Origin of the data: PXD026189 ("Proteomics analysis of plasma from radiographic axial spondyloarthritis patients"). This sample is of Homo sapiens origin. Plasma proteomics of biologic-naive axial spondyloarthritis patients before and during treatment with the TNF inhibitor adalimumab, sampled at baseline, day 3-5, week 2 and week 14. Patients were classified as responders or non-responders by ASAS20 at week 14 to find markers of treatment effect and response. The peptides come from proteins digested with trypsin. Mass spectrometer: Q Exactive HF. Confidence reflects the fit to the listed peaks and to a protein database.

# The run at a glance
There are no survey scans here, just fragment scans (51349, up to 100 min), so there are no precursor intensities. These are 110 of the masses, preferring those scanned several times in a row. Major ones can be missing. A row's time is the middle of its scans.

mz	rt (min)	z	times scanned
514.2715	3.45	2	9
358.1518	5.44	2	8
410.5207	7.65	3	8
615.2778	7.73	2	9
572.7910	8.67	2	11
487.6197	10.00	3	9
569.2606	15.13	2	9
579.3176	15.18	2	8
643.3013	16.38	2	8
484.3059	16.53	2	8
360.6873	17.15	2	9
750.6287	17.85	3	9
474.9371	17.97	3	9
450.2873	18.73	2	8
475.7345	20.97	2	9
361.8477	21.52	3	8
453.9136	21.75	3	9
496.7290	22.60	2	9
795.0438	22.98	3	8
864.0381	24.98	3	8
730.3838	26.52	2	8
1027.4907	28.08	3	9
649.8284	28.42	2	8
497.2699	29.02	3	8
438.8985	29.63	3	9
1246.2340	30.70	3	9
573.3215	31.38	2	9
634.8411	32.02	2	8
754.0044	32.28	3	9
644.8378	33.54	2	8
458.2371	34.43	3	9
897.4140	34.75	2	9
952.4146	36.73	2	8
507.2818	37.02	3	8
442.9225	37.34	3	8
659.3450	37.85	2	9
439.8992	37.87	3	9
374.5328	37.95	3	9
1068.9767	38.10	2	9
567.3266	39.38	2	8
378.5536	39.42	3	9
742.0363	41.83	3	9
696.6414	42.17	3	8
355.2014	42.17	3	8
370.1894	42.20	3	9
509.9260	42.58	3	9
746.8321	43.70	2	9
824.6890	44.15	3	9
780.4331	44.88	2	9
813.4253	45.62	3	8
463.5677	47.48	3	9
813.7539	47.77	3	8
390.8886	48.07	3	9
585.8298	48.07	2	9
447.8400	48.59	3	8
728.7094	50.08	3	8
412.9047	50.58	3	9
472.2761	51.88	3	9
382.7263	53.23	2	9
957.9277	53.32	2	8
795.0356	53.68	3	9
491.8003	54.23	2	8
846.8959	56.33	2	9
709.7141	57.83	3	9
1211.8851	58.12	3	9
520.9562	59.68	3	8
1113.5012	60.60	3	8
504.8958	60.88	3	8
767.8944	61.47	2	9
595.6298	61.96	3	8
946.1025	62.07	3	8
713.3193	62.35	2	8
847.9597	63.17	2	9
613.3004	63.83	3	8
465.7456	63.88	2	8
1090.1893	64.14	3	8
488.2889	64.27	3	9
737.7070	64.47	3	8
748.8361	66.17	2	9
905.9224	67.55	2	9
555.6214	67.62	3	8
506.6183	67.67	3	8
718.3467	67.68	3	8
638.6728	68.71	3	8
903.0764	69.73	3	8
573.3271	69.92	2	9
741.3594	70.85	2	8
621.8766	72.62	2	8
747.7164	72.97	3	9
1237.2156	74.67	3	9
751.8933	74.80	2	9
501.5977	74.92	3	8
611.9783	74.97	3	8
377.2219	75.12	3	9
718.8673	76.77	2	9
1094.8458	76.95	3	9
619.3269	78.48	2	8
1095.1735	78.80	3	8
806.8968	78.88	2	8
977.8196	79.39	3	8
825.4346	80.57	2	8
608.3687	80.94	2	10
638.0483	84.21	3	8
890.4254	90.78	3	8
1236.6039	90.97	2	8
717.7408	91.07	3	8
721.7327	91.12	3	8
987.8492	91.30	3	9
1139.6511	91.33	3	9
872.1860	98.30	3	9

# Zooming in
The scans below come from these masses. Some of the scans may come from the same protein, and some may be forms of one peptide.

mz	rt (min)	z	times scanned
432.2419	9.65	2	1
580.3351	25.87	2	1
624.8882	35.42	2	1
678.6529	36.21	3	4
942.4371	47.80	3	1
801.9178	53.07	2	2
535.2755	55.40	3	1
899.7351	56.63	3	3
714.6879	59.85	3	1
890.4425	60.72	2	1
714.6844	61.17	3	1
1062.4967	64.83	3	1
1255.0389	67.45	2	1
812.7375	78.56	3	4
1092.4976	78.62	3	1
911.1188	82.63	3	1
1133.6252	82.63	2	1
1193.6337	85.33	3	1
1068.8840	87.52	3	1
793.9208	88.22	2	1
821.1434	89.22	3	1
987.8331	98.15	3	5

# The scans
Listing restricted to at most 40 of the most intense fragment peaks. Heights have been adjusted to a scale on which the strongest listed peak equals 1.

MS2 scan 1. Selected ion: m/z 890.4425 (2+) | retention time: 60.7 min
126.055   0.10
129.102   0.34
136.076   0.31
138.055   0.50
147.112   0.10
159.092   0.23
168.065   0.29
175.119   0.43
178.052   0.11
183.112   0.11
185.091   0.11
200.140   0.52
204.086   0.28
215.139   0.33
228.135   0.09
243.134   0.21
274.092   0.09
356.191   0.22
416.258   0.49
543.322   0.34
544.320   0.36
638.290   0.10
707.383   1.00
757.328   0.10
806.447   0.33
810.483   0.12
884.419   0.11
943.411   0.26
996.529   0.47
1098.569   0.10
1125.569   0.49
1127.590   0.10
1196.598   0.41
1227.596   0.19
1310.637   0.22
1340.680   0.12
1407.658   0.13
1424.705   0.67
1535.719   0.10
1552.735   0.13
Top candidate: NLQNNAEW(kyn)VYQGAIR, 0.90
From: Apolipoprotein B-100 (APOB, P04114)
Explained peaks: 707.38 (y(6)); 1424.71 (y(12)); 200.14 (a(2)); 1125.57 (y(9)); 416.26 (y(4)); 996.53 (y(8)); 175.12 (y(1)); 1196.60 (y(10)); 544.32 (y(5)); 806.45 (y(7)); 136.08 (imm(Y)); 159.09 (imm(W)); 1310.64 (y(11)); 356.19 (b(3)); 1407.66 (y(12)-NH3); 1552.74 (y(13)); 1535.72 (y(13)-NH3); 638.29 (b(6)-NH3); 228.14 (b(2))

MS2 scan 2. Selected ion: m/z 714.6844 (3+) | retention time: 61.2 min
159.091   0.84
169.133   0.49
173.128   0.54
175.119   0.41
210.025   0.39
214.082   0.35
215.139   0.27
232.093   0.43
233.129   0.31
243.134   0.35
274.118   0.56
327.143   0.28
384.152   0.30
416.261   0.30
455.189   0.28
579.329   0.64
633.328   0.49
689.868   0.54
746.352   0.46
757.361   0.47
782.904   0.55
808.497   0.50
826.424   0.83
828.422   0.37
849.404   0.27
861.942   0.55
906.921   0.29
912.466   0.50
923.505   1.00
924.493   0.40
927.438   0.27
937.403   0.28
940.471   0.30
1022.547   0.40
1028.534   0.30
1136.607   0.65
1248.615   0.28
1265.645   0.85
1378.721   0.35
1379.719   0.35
Top candidate: SGSSTASWIQ(deam)NVDTKYQIR, 0.90; SGSSTASWIQN(deam)VDTKYQIR, 0.05
From: Apolipoprotein B-100 (APOB, P04114)
Explained peaks, taking the likeliest candidate: 923.51 (y(7)); 1265.65 (y(10)); 159.09 (imm(W)); 826.42 (y(13)++); 1136.61 (y(9)); 579.33 (y(4)); 274.12 (int SW); 861.94 (y(14)++); 782.90 (y(12)++); 689.87 (y(11)++); 912.47 (y(15)++); 633.33 (y(10)++); 232.09 (b(3)); 175.12 (y(1)); 1022.55 (y(8)); 1379.72 (y(11) isotope); 1378.72 (y(11)); 243.13 (int IQ(deam)); 214.08 (b(3)-H2O); 416.26 (y(3)); 1248.62 (y(10)-NH3); 215.14 (int IQ(deam)-CO)

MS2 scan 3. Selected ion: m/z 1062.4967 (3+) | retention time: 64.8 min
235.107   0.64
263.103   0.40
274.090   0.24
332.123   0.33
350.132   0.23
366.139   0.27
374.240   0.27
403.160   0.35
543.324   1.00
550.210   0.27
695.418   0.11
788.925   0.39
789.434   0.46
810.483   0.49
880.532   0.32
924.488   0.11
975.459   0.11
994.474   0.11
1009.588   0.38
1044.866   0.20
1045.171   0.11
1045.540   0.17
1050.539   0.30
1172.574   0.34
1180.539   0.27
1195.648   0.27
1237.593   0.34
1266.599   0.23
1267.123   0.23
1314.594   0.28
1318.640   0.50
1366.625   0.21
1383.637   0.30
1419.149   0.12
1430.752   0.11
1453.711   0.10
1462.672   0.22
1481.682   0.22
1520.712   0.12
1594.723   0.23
Top candidate: DFSAEYEEDGKYEGLQEWEGKAHLNIK, 0.90
From: Apolipoprotein B-100 (APOB, P04114)
Explained peaks: 235.11 (a(2)); 1318.64 (y(22)++); 263.10 (b(2)); 1009.59 (y(9)); 403.16 (b(4)-H2O); 1172.57 (y(20)++); 332.12 (b(3)-H2O); 880.53 (y(8)); 1050.54 (y(18)++); 550.21 (b(5)); 1195.65 (y(10)); 374.24 (y(3)); 350.13 (b(3)); 695.42 (y(6))

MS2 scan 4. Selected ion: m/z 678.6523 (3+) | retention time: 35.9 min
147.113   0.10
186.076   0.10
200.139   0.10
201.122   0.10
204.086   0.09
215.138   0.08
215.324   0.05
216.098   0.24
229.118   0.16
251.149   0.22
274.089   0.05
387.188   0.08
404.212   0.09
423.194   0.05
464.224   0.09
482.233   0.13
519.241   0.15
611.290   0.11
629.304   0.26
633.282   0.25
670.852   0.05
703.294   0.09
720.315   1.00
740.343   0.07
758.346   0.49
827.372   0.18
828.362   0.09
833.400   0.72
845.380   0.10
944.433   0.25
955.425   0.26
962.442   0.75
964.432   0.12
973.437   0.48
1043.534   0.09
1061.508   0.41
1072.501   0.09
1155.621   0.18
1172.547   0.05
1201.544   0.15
Top candidate: IHSGSFQ(deam)SQVELSNDQEK, 0.98
From: Apolipoprotein B-100 (APOB, P04114)
Explained peaks: 720.32 (y(6)); 962.44 (y(8)); 833.40 (y(7)); 758.35 (b(7)); 973.44 (b(9)); 1061.51 (y(9)); 629.30 (b(6)); 955.43 (b(9)-H2O); 944.43 (b(17)++); 633.28 (y(5)); 216.10 (int SQ); 251.15 (b(2)); 827.37 (b(8)-H2O); 229.12 (int VE); 519.24 (y(4)); 1201.54 (b(11)); 482.23 (b(5)); 611.29 (b(6)-H2O); 147.11 (y(1)); 845.38 (b(8)); 201.12 (int LS); 1072.50 (b(10)); 404.21 (y(3)); 464.22 (b(5)-H2O); 703.29 (y(6)-NH3); 828.36 (b(8)-NH3); 387.19 (y(3)-NH3); 740.34 (b(7)-H2O); 423.19 (b(8)++); 1172.55 (y(10)-NH3)

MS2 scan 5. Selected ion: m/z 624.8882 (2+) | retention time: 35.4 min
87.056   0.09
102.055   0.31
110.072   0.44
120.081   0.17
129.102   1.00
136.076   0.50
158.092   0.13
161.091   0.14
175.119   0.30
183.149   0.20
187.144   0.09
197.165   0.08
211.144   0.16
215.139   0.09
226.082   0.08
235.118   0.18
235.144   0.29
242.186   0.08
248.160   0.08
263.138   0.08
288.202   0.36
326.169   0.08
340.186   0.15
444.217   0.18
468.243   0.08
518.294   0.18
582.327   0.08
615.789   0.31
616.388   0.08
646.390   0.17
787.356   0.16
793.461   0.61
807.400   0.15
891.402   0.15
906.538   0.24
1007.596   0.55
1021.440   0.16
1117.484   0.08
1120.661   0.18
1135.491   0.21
Top candidate: KLTIFKTELR, 0.99
From: Apolipoprotein B-100 (APOB, P04114)
Explained peaks: 793.46 (y(6)); 1007.60 (y(8)); 288.20 (y(2)); 102.06 (imm(E)); 175.12 (y(1)); 906.54 (y(7)); 518.29 (y(4)); 1120.66 (y(9)); 120.08 (imm(F)); 646.39 (y(5)); 158.09 (y(1)-NH3); 242.19 (b(2))

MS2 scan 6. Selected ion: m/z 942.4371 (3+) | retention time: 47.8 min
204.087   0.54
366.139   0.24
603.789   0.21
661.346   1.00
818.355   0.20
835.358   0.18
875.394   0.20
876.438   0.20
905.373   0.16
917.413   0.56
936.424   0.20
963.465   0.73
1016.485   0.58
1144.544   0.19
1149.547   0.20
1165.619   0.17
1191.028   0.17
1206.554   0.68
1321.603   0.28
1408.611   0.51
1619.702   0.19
Top candidate: TTGGKDEEVVQC(cam)LSDGWSSQPTC(cam)RK, 0.99
From: Coagulation factor XIII B chain (F13B, P05160)
Explained peaks: 661.35 (y(5)); 963.47 (y(8)); 1206.55 (y(10)); 1016.49 (b(10)); 917.41 (b(9)); 1408.61 (y(12)); 1321.60 (y(11)); 603.79 (y(10)++); 818.36 (b(8)); 876.44 (y(7)); 936.42 (precursor-H2O+++); 1149.55 (y(9)); 1144.54 (b(11)); 1619.70 (b(15)); 1191.03 (y(20)++)

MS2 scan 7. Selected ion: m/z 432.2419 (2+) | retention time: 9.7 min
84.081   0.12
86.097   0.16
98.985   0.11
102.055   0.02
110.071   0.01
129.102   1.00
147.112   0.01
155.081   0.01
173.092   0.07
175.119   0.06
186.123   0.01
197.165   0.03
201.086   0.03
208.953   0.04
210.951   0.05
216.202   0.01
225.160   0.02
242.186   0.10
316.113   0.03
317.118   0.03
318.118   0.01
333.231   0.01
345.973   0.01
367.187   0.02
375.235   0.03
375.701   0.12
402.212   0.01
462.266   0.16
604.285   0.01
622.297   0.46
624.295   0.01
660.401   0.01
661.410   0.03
Top candidate: LKC(cam)SSLR, 0.99
From: Coagulation factor XIII B chain (F13B, P05160)
Explained peaks: 622.30 (y(5)); 462.27 (y(4)); 86.10 (imm(L/I)); 375.70 (y(6)++); 84.08 (imm(K-NH3)); 242.19 (b(2)); 175.12 (y(1)); 375.24 (y(3)); 367.19 (y(6)-NH3++); 225.16 (b(2)-NH3); 402.21 (b(3)); 604.29 (y(5)-H2O)

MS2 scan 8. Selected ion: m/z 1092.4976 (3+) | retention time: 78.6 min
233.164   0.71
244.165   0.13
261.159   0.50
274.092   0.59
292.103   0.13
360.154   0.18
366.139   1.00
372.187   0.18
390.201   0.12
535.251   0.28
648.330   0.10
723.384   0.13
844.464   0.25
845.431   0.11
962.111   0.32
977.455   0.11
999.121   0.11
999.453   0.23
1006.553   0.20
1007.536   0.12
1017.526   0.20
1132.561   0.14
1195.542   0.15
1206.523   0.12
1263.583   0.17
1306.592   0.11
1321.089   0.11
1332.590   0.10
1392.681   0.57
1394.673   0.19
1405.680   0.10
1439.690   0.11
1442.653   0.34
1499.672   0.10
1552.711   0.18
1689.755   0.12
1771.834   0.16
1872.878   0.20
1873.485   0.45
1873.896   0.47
Top candidate: KC(cam)APGTC(cam)QNLDGSYRC(cam)IC(cam)PPGYSLQNEK with an M+2 precursor, 0.50; something else, 0.50
From: Fibrillin-1 (FBN1, P35555), if the peptide is right
Explained peaks: 1442.65 (b(25)++); 1017.53 (y(9)-H2O); 372.19 (y(3)-H2O); 1132.56 (y(10)); 390.20 (y(3)); 1321.09 (y(22)-H2O++); 977.46 (y(16)-H2O++); 1405.68 (y(12)); 1499.67 (b(26)++)

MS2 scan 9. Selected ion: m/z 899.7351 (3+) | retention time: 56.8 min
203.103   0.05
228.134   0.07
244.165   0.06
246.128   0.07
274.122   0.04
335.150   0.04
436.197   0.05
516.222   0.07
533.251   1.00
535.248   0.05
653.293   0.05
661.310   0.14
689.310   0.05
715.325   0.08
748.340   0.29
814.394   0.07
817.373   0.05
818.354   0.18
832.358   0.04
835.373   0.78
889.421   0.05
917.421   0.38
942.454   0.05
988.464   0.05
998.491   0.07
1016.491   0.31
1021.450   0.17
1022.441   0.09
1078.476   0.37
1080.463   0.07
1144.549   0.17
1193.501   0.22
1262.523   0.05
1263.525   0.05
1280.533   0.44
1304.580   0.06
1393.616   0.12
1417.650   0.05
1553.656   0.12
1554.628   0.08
Relative to scan 6, the neutral mass is about 128.11 Da lighter. The peaks in common include that scan's b(8), b(9), b(10) and b(11). Shifted by that mass: that scan's y(5) to 533.25 (y(4) here), y(7) to 748.34 (y(6) here), y(8) to 835.37 (y(7) here), y(9) to 1021.45 (y(8) here), y(11) to 1193.50 (y(10) here).
Top candidate: TTGGKDEEVVQC(cam)LSDGWSSQPTC(cam)R, 0.99
From: Coagulation factor XIII B chain (F13B, P05160)
Explained peaks: 533.25 (y(4)); 835.37 (y(7)); 1280.53 (y(11)); 917.42 (b(9)); 1078.48 (y(9)); 1016.49 (b(10)); 748.34 (y(6)); 1193.50 (y(10)); 818.35 (b(8)); 1021.45 (y(8)); 1144.55 (b(11)); 661.31 (y(5)); 1393.62 (y(12)); 1553.66 (y(13)); 228.13 (int VQ); 516.22 (y(4)-NH3); 246.13 (int C(cam)L-CO); 1304.58 (b(12)); 689.31 (b(7)); 1263.53 (y(11)-H2O isotope); 889.42 (a(9)); 203.10 (b(2)); 436.20 (y(3)); 1262.52 (y(11)-H2O); 832.36 (y(14)-H2O++); 274.12 (int C(cam)L); 335.15 (y(2))

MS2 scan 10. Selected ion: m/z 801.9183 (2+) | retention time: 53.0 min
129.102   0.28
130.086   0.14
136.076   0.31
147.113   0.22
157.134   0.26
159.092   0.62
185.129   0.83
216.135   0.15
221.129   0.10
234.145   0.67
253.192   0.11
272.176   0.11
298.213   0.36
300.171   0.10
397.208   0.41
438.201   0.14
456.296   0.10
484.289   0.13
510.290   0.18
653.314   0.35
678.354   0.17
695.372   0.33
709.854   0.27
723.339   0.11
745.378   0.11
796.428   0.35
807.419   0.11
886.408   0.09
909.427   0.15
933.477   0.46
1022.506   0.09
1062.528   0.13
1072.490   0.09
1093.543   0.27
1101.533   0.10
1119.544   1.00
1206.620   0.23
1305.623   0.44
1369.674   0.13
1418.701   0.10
Top candidate: LALWGEHTGQLYSK, 0.99
From: Apolipoprotein B-100 (APOB, P04114)
Explained peaks: 1119.54 (y(10)); 185.13 (b(2)); 234.15 (y(2)); 159.09 (imm(W)); 933.48 (y(8)); 1305.62 (y(11)); 397.21 (y(3)); 298.21 (b(3)); 796.43 (y(7)); 653.31 (y(11)++); 695.37 (y(6)); 136.08 (imm(Y)); 129.10 (y(1)-H2O); 709.85 (y(12)++); 1093.54 (b(10)); 157.13 (a(2)); 1206.62 (b(11)); 147.11 (y(1)); 510.29 (y(4)); 678.35 (y(6)-NH3); 216.14 (y(2)-H2O); 130.09 (y(1)-NH3); 1062.53 (y(9)); 484.29 (b(4)); 1369.67 (b(12)); 745.38 (y(13)++); 807.42 (b(7)); 272.18 (int LW-CO); 1101.53 (y(10)-H2O); 300.17 (int LW); 1418.70 (y(12)); 456.30 (a(4))

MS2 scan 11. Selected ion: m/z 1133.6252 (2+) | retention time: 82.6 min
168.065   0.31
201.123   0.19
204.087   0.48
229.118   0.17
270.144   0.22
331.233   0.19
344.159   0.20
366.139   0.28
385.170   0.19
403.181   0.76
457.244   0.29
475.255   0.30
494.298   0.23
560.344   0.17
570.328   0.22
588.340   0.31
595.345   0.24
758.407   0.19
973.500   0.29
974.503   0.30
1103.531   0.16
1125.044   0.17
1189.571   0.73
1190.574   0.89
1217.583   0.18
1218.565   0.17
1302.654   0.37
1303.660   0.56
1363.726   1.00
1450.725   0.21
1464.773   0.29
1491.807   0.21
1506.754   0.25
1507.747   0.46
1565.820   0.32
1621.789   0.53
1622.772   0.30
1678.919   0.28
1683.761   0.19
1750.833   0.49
Top candidate: not identified

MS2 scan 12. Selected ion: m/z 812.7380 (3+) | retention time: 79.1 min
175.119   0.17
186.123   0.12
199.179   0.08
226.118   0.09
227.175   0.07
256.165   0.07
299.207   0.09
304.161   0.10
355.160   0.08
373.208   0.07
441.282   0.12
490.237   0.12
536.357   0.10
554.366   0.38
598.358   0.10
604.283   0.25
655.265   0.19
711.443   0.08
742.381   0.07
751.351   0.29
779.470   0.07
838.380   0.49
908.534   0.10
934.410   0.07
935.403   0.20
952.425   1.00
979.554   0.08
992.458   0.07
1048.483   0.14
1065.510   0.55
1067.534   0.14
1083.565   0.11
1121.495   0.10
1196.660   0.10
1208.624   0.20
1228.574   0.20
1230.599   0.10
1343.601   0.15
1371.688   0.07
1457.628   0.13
Top candidate: AALGKLPQQ(deam)ANDYLNSFNWER, 0.85; AALGKLPQ(deam)QANDYLNSFNWER, 0.10
From: Apolipoprotein B-100 (APOB, P04114)
Explained peaks, taking the likeliest candidate: 952.43 (y(7)); 1065.51 (y(8)); 838.38 (y(6)); 554.37 (b(6)); 751.35 (y(5)); 604.28 (y(4)); 1208.62 (b(12)); 1228.57 (y(9)); 935.40 (y(7)-NH3); 655.27 (int PQQ(deam)AND); 175.12 (y(1)); 1343.60 (y(10)); 1048.48 (y(8)-NH3); 490.24 (y(3)); 186.12 (int GK); 441.28 (b(5)); 304.16 (y(2)); 536.36 (b(6)-H2O); 226.12 (int PQ); 299.21 (int LGK); 979.55 (b(10)); 355.16 (int PQQ(deam)); 256.17 (b(3)); 1371.69 (b(13)); 934.41 (y(7)-H2O); 779.47 (b(8))

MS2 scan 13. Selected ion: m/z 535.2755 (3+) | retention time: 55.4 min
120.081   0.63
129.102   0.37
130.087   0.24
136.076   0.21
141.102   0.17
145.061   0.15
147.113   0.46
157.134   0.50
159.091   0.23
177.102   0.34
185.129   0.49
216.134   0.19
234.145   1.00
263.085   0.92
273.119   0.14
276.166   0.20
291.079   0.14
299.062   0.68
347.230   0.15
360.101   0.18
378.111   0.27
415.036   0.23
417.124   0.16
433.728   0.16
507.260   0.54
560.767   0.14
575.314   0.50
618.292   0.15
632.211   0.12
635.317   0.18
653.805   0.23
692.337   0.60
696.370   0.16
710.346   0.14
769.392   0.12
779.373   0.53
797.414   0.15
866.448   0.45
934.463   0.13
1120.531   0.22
Relative to scan 10, the neutral mass is about 0.98 Da heavier. Recurring here: that scan's b(2), y(1) and y(2). Shifted by that mass, divided by the ion's charge: that scan's y(7) to 797.41, y(8) to 934.46, y(10) to 1120.53, y(11)++ to 653.81, y(12)++ to 710.35.
Top candidate: LALWGEHTGQ(deam)LYSK, 0.95
From: Apolipoprotein B-100 (APOB, P04114)
Explained peaks: 234.15 (y(2)); 157.13 (a(2)); 185.13 (b(2)); 147.11 (y(1)); 129.10 (y(1)-H2O); 130.09 (y(1)-NH3); 159.09 (imm(W)); 653.81 (y(11)++); 1120.53 (y(10)); 136.08 (imm(Y)); 216.13 (y(2)-H2O); 797.41 (y(7)); 710.35 (y(12)++); 560.77 (y(10)++); 934.46 (y(8))

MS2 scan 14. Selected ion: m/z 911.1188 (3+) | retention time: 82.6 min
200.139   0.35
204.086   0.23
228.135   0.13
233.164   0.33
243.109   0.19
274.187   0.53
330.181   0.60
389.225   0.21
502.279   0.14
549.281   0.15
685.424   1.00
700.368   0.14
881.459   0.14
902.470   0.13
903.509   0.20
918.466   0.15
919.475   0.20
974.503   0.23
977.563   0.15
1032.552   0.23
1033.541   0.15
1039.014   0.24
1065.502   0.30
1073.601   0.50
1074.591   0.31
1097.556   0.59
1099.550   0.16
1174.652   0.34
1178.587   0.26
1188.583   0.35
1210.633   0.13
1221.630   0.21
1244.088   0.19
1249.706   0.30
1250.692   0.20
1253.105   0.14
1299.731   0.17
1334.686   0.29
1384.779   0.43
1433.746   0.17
Top candidate: NLQNNAEWVYQGAIRQ(deam)IDDIDVR, 0.45; NLQNNAEWVYQ(deam)GAIRQIDDIDVR, 0.35; something else, 0.20
From: Apolipoprotein B-100 (APOB, P04114), if the peptide is right
Explained peaks, taking the likeliest candidate: 274.19 (y(2)); 1188.58 (y(20)++); 200.14 (a(2)); 1039.01 (y(17)++); 974.50 (y(16)++); 1244.09 (y(21)-NH3++); 881.46 (y(15)++); 228.14 (b(2))

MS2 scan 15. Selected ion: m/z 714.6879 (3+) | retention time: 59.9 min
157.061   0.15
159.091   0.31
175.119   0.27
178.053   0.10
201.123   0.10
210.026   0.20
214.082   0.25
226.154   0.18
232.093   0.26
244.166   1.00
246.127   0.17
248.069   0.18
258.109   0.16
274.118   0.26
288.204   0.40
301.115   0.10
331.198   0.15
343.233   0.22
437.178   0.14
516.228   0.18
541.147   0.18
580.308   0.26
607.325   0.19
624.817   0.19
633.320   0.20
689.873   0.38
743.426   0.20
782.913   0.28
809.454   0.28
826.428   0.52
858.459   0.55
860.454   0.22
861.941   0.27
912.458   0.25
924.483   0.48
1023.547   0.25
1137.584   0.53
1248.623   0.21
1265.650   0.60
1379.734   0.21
Same precursor as scan 2. A modification may sit on another residue here, which would move the fragments between the two sites. The peaks in common include scan 2's y(1), y(10), y(10)++, y(11)++, y(12)++, y(13)++, y(14)++ and y(15)++.
Top candidate: SGSSTASWIQNVDTKYQ(deam)IR, 0.98
From: Apolipoprotein B-100 (APOB, P04114)
Explained peaks: 1265.65 (y(10)); 1137.58 (y(9)); 826.43 (y(13)++); 924.48 (y(7)); 288.20 (y(2)); 689.87 (y(11)++); 159.09 (imm(W)); 782.91 (y(12)++); 809.45 (y(6)); 861.94 (y(14)++); 175.12 (y(1)); 580.31 (y(4)); 274.12 (int SW); 232.09 (b(3)); 214.08 (b(3)-H2O); 912.46 (y(15)++); 1023.55 (y(8)); 1248.62 (y(10)-NH3); 633.32 (y(10)++); 624.82 (y(10)-NH3++); 301.12 (b(4)-H2O)

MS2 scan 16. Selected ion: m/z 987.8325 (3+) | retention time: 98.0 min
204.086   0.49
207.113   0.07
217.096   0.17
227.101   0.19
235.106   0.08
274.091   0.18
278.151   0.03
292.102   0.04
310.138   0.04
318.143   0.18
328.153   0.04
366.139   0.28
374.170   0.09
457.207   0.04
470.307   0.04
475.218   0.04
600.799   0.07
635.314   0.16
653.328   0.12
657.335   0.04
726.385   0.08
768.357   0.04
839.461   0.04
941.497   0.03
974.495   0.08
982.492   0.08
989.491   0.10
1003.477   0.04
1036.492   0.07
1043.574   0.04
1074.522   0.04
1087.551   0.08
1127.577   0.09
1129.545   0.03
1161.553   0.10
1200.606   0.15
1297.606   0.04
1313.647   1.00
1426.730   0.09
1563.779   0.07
Top candidate: FSTPEFTILNTFHIPSFTIDFVEMK, 0.90
From: Apolipoprotein B-100 (APOB, P04114)
Explained peaks: 1313.65 (y(11)); 227.10 (int PE); 318.14 (b(3)-H2O); 217.10 (b(2)-H2O); 635.31 (y(5)-H2O); 1200.61 (y(20)++); 653.33 (y(5)); 1426.73 (y(12)); 374.17 (int PEF); 235.11 (b(2)); 982.49 (y(8)); 1563.78 (y(13)); 207.11 (a(2)); 475.22 (int TPEF); 768.36 (y(6)); 657.34 (y(11)++); 1129.55 (y(9)); 278.15 (y(2))

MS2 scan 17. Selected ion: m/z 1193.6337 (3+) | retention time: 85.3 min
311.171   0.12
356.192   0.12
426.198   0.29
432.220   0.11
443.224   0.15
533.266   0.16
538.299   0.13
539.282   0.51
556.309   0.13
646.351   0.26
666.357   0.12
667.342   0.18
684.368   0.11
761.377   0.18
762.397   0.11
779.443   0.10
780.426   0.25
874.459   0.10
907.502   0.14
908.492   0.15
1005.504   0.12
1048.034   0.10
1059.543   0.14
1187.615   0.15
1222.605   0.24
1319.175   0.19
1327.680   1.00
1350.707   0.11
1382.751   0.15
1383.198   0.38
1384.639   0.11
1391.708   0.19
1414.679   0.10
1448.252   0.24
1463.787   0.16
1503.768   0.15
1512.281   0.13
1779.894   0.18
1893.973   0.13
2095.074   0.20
Top candidate: QTVNLQLQPYSLVTTLNSDLKYNALDLTNNGK, 0.99
From: Apolipoprotein B-100 (APOB, P04114)
Explained peaks: 1327.68 (y(24)++); 539.28 (b(5)-NH3); 1383.20 (y(25)-NH3++); 426.20 (b(4)-NH3); 646.35 (y(6)); 780.43 (b(7)-NH3); 1222.61 (y(11)); 1448.25 (y(26)++); 2095.07 (y(19)); 1391.71 (y(25)++); 1319.18 (y(24)-NH3++); 1779.89 (y(16)); 761.38 (y(7)); 667.34 (b(6)-NH3); 533.27 (y(5)); 1463.79 (y(13)); 443.22 (b(4)); 1503.77 (y(27)-NH3++); 908.49 (b(8)-NH3); 1187.62 (precursor-H2O+++); 907.50 (b(8)-H2O); 1059.54 (y(10)); 556.31 (b(5)); 1512.28 (y(27)++); 538.30 (b(5)-H2O); 356.19 (int NLQ); 666.36 (b(6)-H2O); 311.17 (b(3)-H2O); 684.37 (b(6)); 432.22 (y(4)); 1350.71 (y(12)); 779.44 (b(7)-H2O); 874.46 (y(8)); 1048.03 (y(19)++)

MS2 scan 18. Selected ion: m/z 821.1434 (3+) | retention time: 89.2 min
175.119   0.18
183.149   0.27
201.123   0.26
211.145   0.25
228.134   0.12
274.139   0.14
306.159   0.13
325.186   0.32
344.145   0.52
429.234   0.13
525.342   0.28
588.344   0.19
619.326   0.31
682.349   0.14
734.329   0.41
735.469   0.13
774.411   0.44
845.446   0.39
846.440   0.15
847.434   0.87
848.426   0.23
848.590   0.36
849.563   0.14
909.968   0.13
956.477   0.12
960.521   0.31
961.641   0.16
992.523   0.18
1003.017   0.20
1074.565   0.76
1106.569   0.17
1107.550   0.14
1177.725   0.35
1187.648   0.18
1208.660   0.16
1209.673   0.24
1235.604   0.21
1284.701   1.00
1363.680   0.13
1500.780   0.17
Top candidate: SPIKVPLLLSEPINIIDALEMR, 0.98
From: Apolipoprotein B-100 (APOB, P04114)
Explained peaks: 1284.70 (y(11)); 847.43 (y(7)); 1074.57 (y(9)); 1177.73 (b(11)); 325.19 (int PIN); 960.52 (y(8)); 619.33 (y(5)); 525.34 (b(5)); 183.15 (int PI-CO); 201.12 (int LS); 211.15 (int PI); 1187.65 (y(10)); 175.12 (y(1)); 1500.78 (y(13)); 961.64 (b(9)); 735.47 (b(7)); 306.16 (y(2)); 228.13 (int IN)

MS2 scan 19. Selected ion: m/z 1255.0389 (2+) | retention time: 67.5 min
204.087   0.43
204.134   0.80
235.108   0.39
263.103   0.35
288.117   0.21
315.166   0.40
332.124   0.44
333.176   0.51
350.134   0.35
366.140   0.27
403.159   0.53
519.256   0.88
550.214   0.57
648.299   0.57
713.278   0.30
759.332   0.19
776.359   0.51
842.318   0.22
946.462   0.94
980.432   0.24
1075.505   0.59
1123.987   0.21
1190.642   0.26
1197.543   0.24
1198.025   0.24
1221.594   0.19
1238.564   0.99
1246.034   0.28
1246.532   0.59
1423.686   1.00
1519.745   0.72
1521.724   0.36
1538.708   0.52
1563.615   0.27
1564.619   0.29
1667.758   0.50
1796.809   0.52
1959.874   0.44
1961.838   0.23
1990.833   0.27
Relative to scan 3, this peptide measures about 676.41 Da lighter. Shared peaks include that scan's b(2), b(3) and b(5). Shifted by that mass, divided by the ion's charge: scan 3's y(9) to 333.18 (y(3) here), y(10) to 519.26 (y(4) here), y(22)++ to 980.43 (y(16)++ here).
Top candidate: DFSAEYEEDGKYEGLQEWEGK, 0.99
From: Apolipoprotein B-100 (APOB, P04114)
Explained peaks: 1423.69 (y(12)); 1238.56 (y(10)); 946.46 (y(8)); 519.26 (y(4)); 204.13 (y(2)); 1075.51 (y(9)); 1246.53 (precursor-NH3++); 648.30 (y(5)); 550.21 (b(5)); 403.16 (b(4)-H2O); 1796.81 (y(15)); 1538.71 (y(13)); 776.36 (y(6)); 333.18 (y(3)); 1667.76 (y(14)); 1959.87 (y(16)); 332.12 (b(3)-H2O); 315.17 (y(3)-H2O); 235.11 (a(2)); 263.10 (b(2)); 350.13 (b(3)); 713.28 (b(6)); 1564.62 (b(13) isotope); 1246.03 (precursor-H2O++); 1990.83 (b(17)); 1563.62 (b(13)); 980.43 (y(16)++); 842.32 (b(7)); 1123.99 (y(19)++); 288.12 (int SAE); 759.33 (y(6)-NH3)

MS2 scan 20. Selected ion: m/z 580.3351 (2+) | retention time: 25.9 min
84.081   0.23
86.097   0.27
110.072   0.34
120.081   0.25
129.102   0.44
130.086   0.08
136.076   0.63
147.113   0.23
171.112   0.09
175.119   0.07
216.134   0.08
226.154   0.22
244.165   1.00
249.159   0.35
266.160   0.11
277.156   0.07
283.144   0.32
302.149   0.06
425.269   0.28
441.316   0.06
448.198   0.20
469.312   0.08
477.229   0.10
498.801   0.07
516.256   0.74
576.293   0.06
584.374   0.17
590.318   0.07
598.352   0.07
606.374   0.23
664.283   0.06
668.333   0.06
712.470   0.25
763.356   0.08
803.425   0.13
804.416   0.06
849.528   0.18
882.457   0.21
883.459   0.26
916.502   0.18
Top candidate: YFHKLNIPK, 0.99
From: Apolipoprotein B-100 (APOB, P04114)
Explained peaks: 244.17 (y(2)); 136.08 (imm(Y)); 129.10 (y(1)-H2O); 110.07 (imm(H)); 283.14 (a(2)); 425.27 (y(7)++); 86.10 (imm(L/I)); 120.08 (imm(F)); 712.47 (y(6)); 84.08 (imm(K-NH3)); 147.11 (y(1)); 226.15 (y(2)-H2O); 448.20 (b(3)); 916.50 (b(7)); 849.53 (y(7)); 584.37 (y(5)); 803.43 (b(6)); 266.16 (int HK); 469.31 (int KLNI); 130.09 (y(1)-NH3); 498.80 (y(8)++); 576.29 (b(4))

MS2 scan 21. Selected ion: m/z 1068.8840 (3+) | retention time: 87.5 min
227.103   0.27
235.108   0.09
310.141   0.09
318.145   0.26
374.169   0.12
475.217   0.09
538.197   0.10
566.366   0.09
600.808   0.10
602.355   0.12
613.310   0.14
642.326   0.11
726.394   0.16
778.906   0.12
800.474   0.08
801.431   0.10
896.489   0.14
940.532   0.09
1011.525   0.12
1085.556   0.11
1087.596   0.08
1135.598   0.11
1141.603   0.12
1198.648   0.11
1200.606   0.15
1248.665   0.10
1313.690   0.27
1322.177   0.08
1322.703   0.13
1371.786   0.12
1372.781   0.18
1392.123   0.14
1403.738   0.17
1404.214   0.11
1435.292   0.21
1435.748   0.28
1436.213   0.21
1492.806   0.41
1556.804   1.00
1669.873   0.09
Compared with scan 16, the neutral mass is about 243.15 Da heavier. Recurring here: that scan's b(2). Shifted by that mass, divided by the ion's charge: that scan's y(5) to 896.49 (y(7) here), y(6) to 1011.53 (y(8) here), y(11) to 1556.80 (y(13) here), y(11)++ to 778.91 (y(13)++ here), y(12) to 1669.87 (y(14) here).
Top candidate: FSTPEFTILNTFHIPSFTIDFVEM(ox)KVK, 0.90
From: Apolipoprotein B-100 (APOB, P04114)
Explained peaks: 1556.80 (y(13)); 1492.81 (y(13)-CH4SO); 1313.69 (y(22)-NH3++); 318.15 (b(3)-H2O); 896.49 (y(7)); 1141.60 (y(19)++); 374.17 (int PEF); 778.91 (y(13)++); 1011.53 (y(8)); 1248.67 (y(21)++); 1669.87 (y(14)); 235.11 (b(2)); 475.22 (int TPEF); 1322.18 (y(22)++)

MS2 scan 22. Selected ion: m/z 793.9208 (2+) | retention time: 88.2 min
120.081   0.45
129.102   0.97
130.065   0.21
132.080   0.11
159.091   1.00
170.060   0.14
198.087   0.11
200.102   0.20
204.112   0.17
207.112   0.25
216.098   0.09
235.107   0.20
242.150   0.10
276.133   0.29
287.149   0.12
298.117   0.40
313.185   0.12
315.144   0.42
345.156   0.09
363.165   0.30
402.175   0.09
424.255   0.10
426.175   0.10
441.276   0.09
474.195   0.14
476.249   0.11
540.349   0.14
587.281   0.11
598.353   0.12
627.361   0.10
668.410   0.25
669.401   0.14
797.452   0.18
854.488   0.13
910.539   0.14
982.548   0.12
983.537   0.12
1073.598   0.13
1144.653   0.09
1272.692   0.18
Top candidate: unassigned

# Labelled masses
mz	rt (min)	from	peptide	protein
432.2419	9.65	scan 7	LKC(cam)SSLR	F13B
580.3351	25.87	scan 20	YFHKLNIPK	APOB
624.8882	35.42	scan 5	KLTIFKTELR	APOB
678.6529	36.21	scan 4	IHSGSFQ(deam)SQVELSNDQEK	APOB
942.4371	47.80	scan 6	TTGGKDEEVVQC(cam)LSDGWSSQPTC(cam)RK	F13B
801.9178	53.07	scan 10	LALWGEHTGQLYSK	APOB
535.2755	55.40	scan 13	LALWGEHTGQ(deam)LYSK	APOB
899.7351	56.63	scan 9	TTGGKDEEVVQC(cam)LSDGWSSQPTC(cam)R	F13B
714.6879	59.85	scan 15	SGSSTASWIQNVDTKYQ(deam)IR	APOB
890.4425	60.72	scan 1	NLQNNAEW(kyn)VYQGAIR	APOB
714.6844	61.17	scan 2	SGSSTASWIQ(deam)NVDTKYQIR (site uncertain)	APOB
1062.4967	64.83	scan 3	DFSAEYEEDGKYEGLQEWEGKAHLNIK	APOB
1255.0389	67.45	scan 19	DFSAEYEEDGKYEGLQEWEGK	APOB
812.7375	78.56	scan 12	AALGKLPQQ(deam)ANDYLNSFNWER (site uncertain)	APOB
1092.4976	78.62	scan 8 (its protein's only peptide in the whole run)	KC(cam)APGTC(cam)QNLDGSYRC(cam)IC(cam)PPGYSLQNEK with an M+2 precursor (only a guess)	FBN1, if the peptide is right (rests on one peptide)
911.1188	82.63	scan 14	NLQNNAEWVYQGAIRQ(deam)IDDIDVR (only a guess)	APOB, if the peptide is right
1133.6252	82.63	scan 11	unlabelled	-
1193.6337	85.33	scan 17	QTVNLQLQPYSLVTTLNSDLKYNALDLTNNGK	APOB
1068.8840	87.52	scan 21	FSTPEFTILNTFHIPSFTIDFVEM(ox)KVK	APOB
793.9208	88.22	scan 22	unlabelled	-
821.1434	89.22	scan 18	SPIKVPLLLSEPINIIDALEMR	APOB
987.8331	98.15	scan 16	FSTPEFTILNTFHIPSFTIDFVEMK	APOB

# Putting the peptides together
- Scans 1, 2, 3, 4, 5, 10, 12, 13, 15, 16, 17, 18, 19, 20 and 21: 13 peptides of Apolipoprotein B-100 (APOB, P04114). These scans cover residues 1782-1813, 1917-1930, 2022-2043, 2113-2133, 2241-2259, 2645-2671, 2889-2897, 3639-3656, 3953-3979, 4035-4044 and 4107-4121 of its 4563 residues. Scan 14 may belong here too.
- Scans 6, 7 and 9: 3 peptides of Coagulation factor XIII B chain (F13B, P05160). These scans cover residues 124-148 and 211-217 of its 661 residues.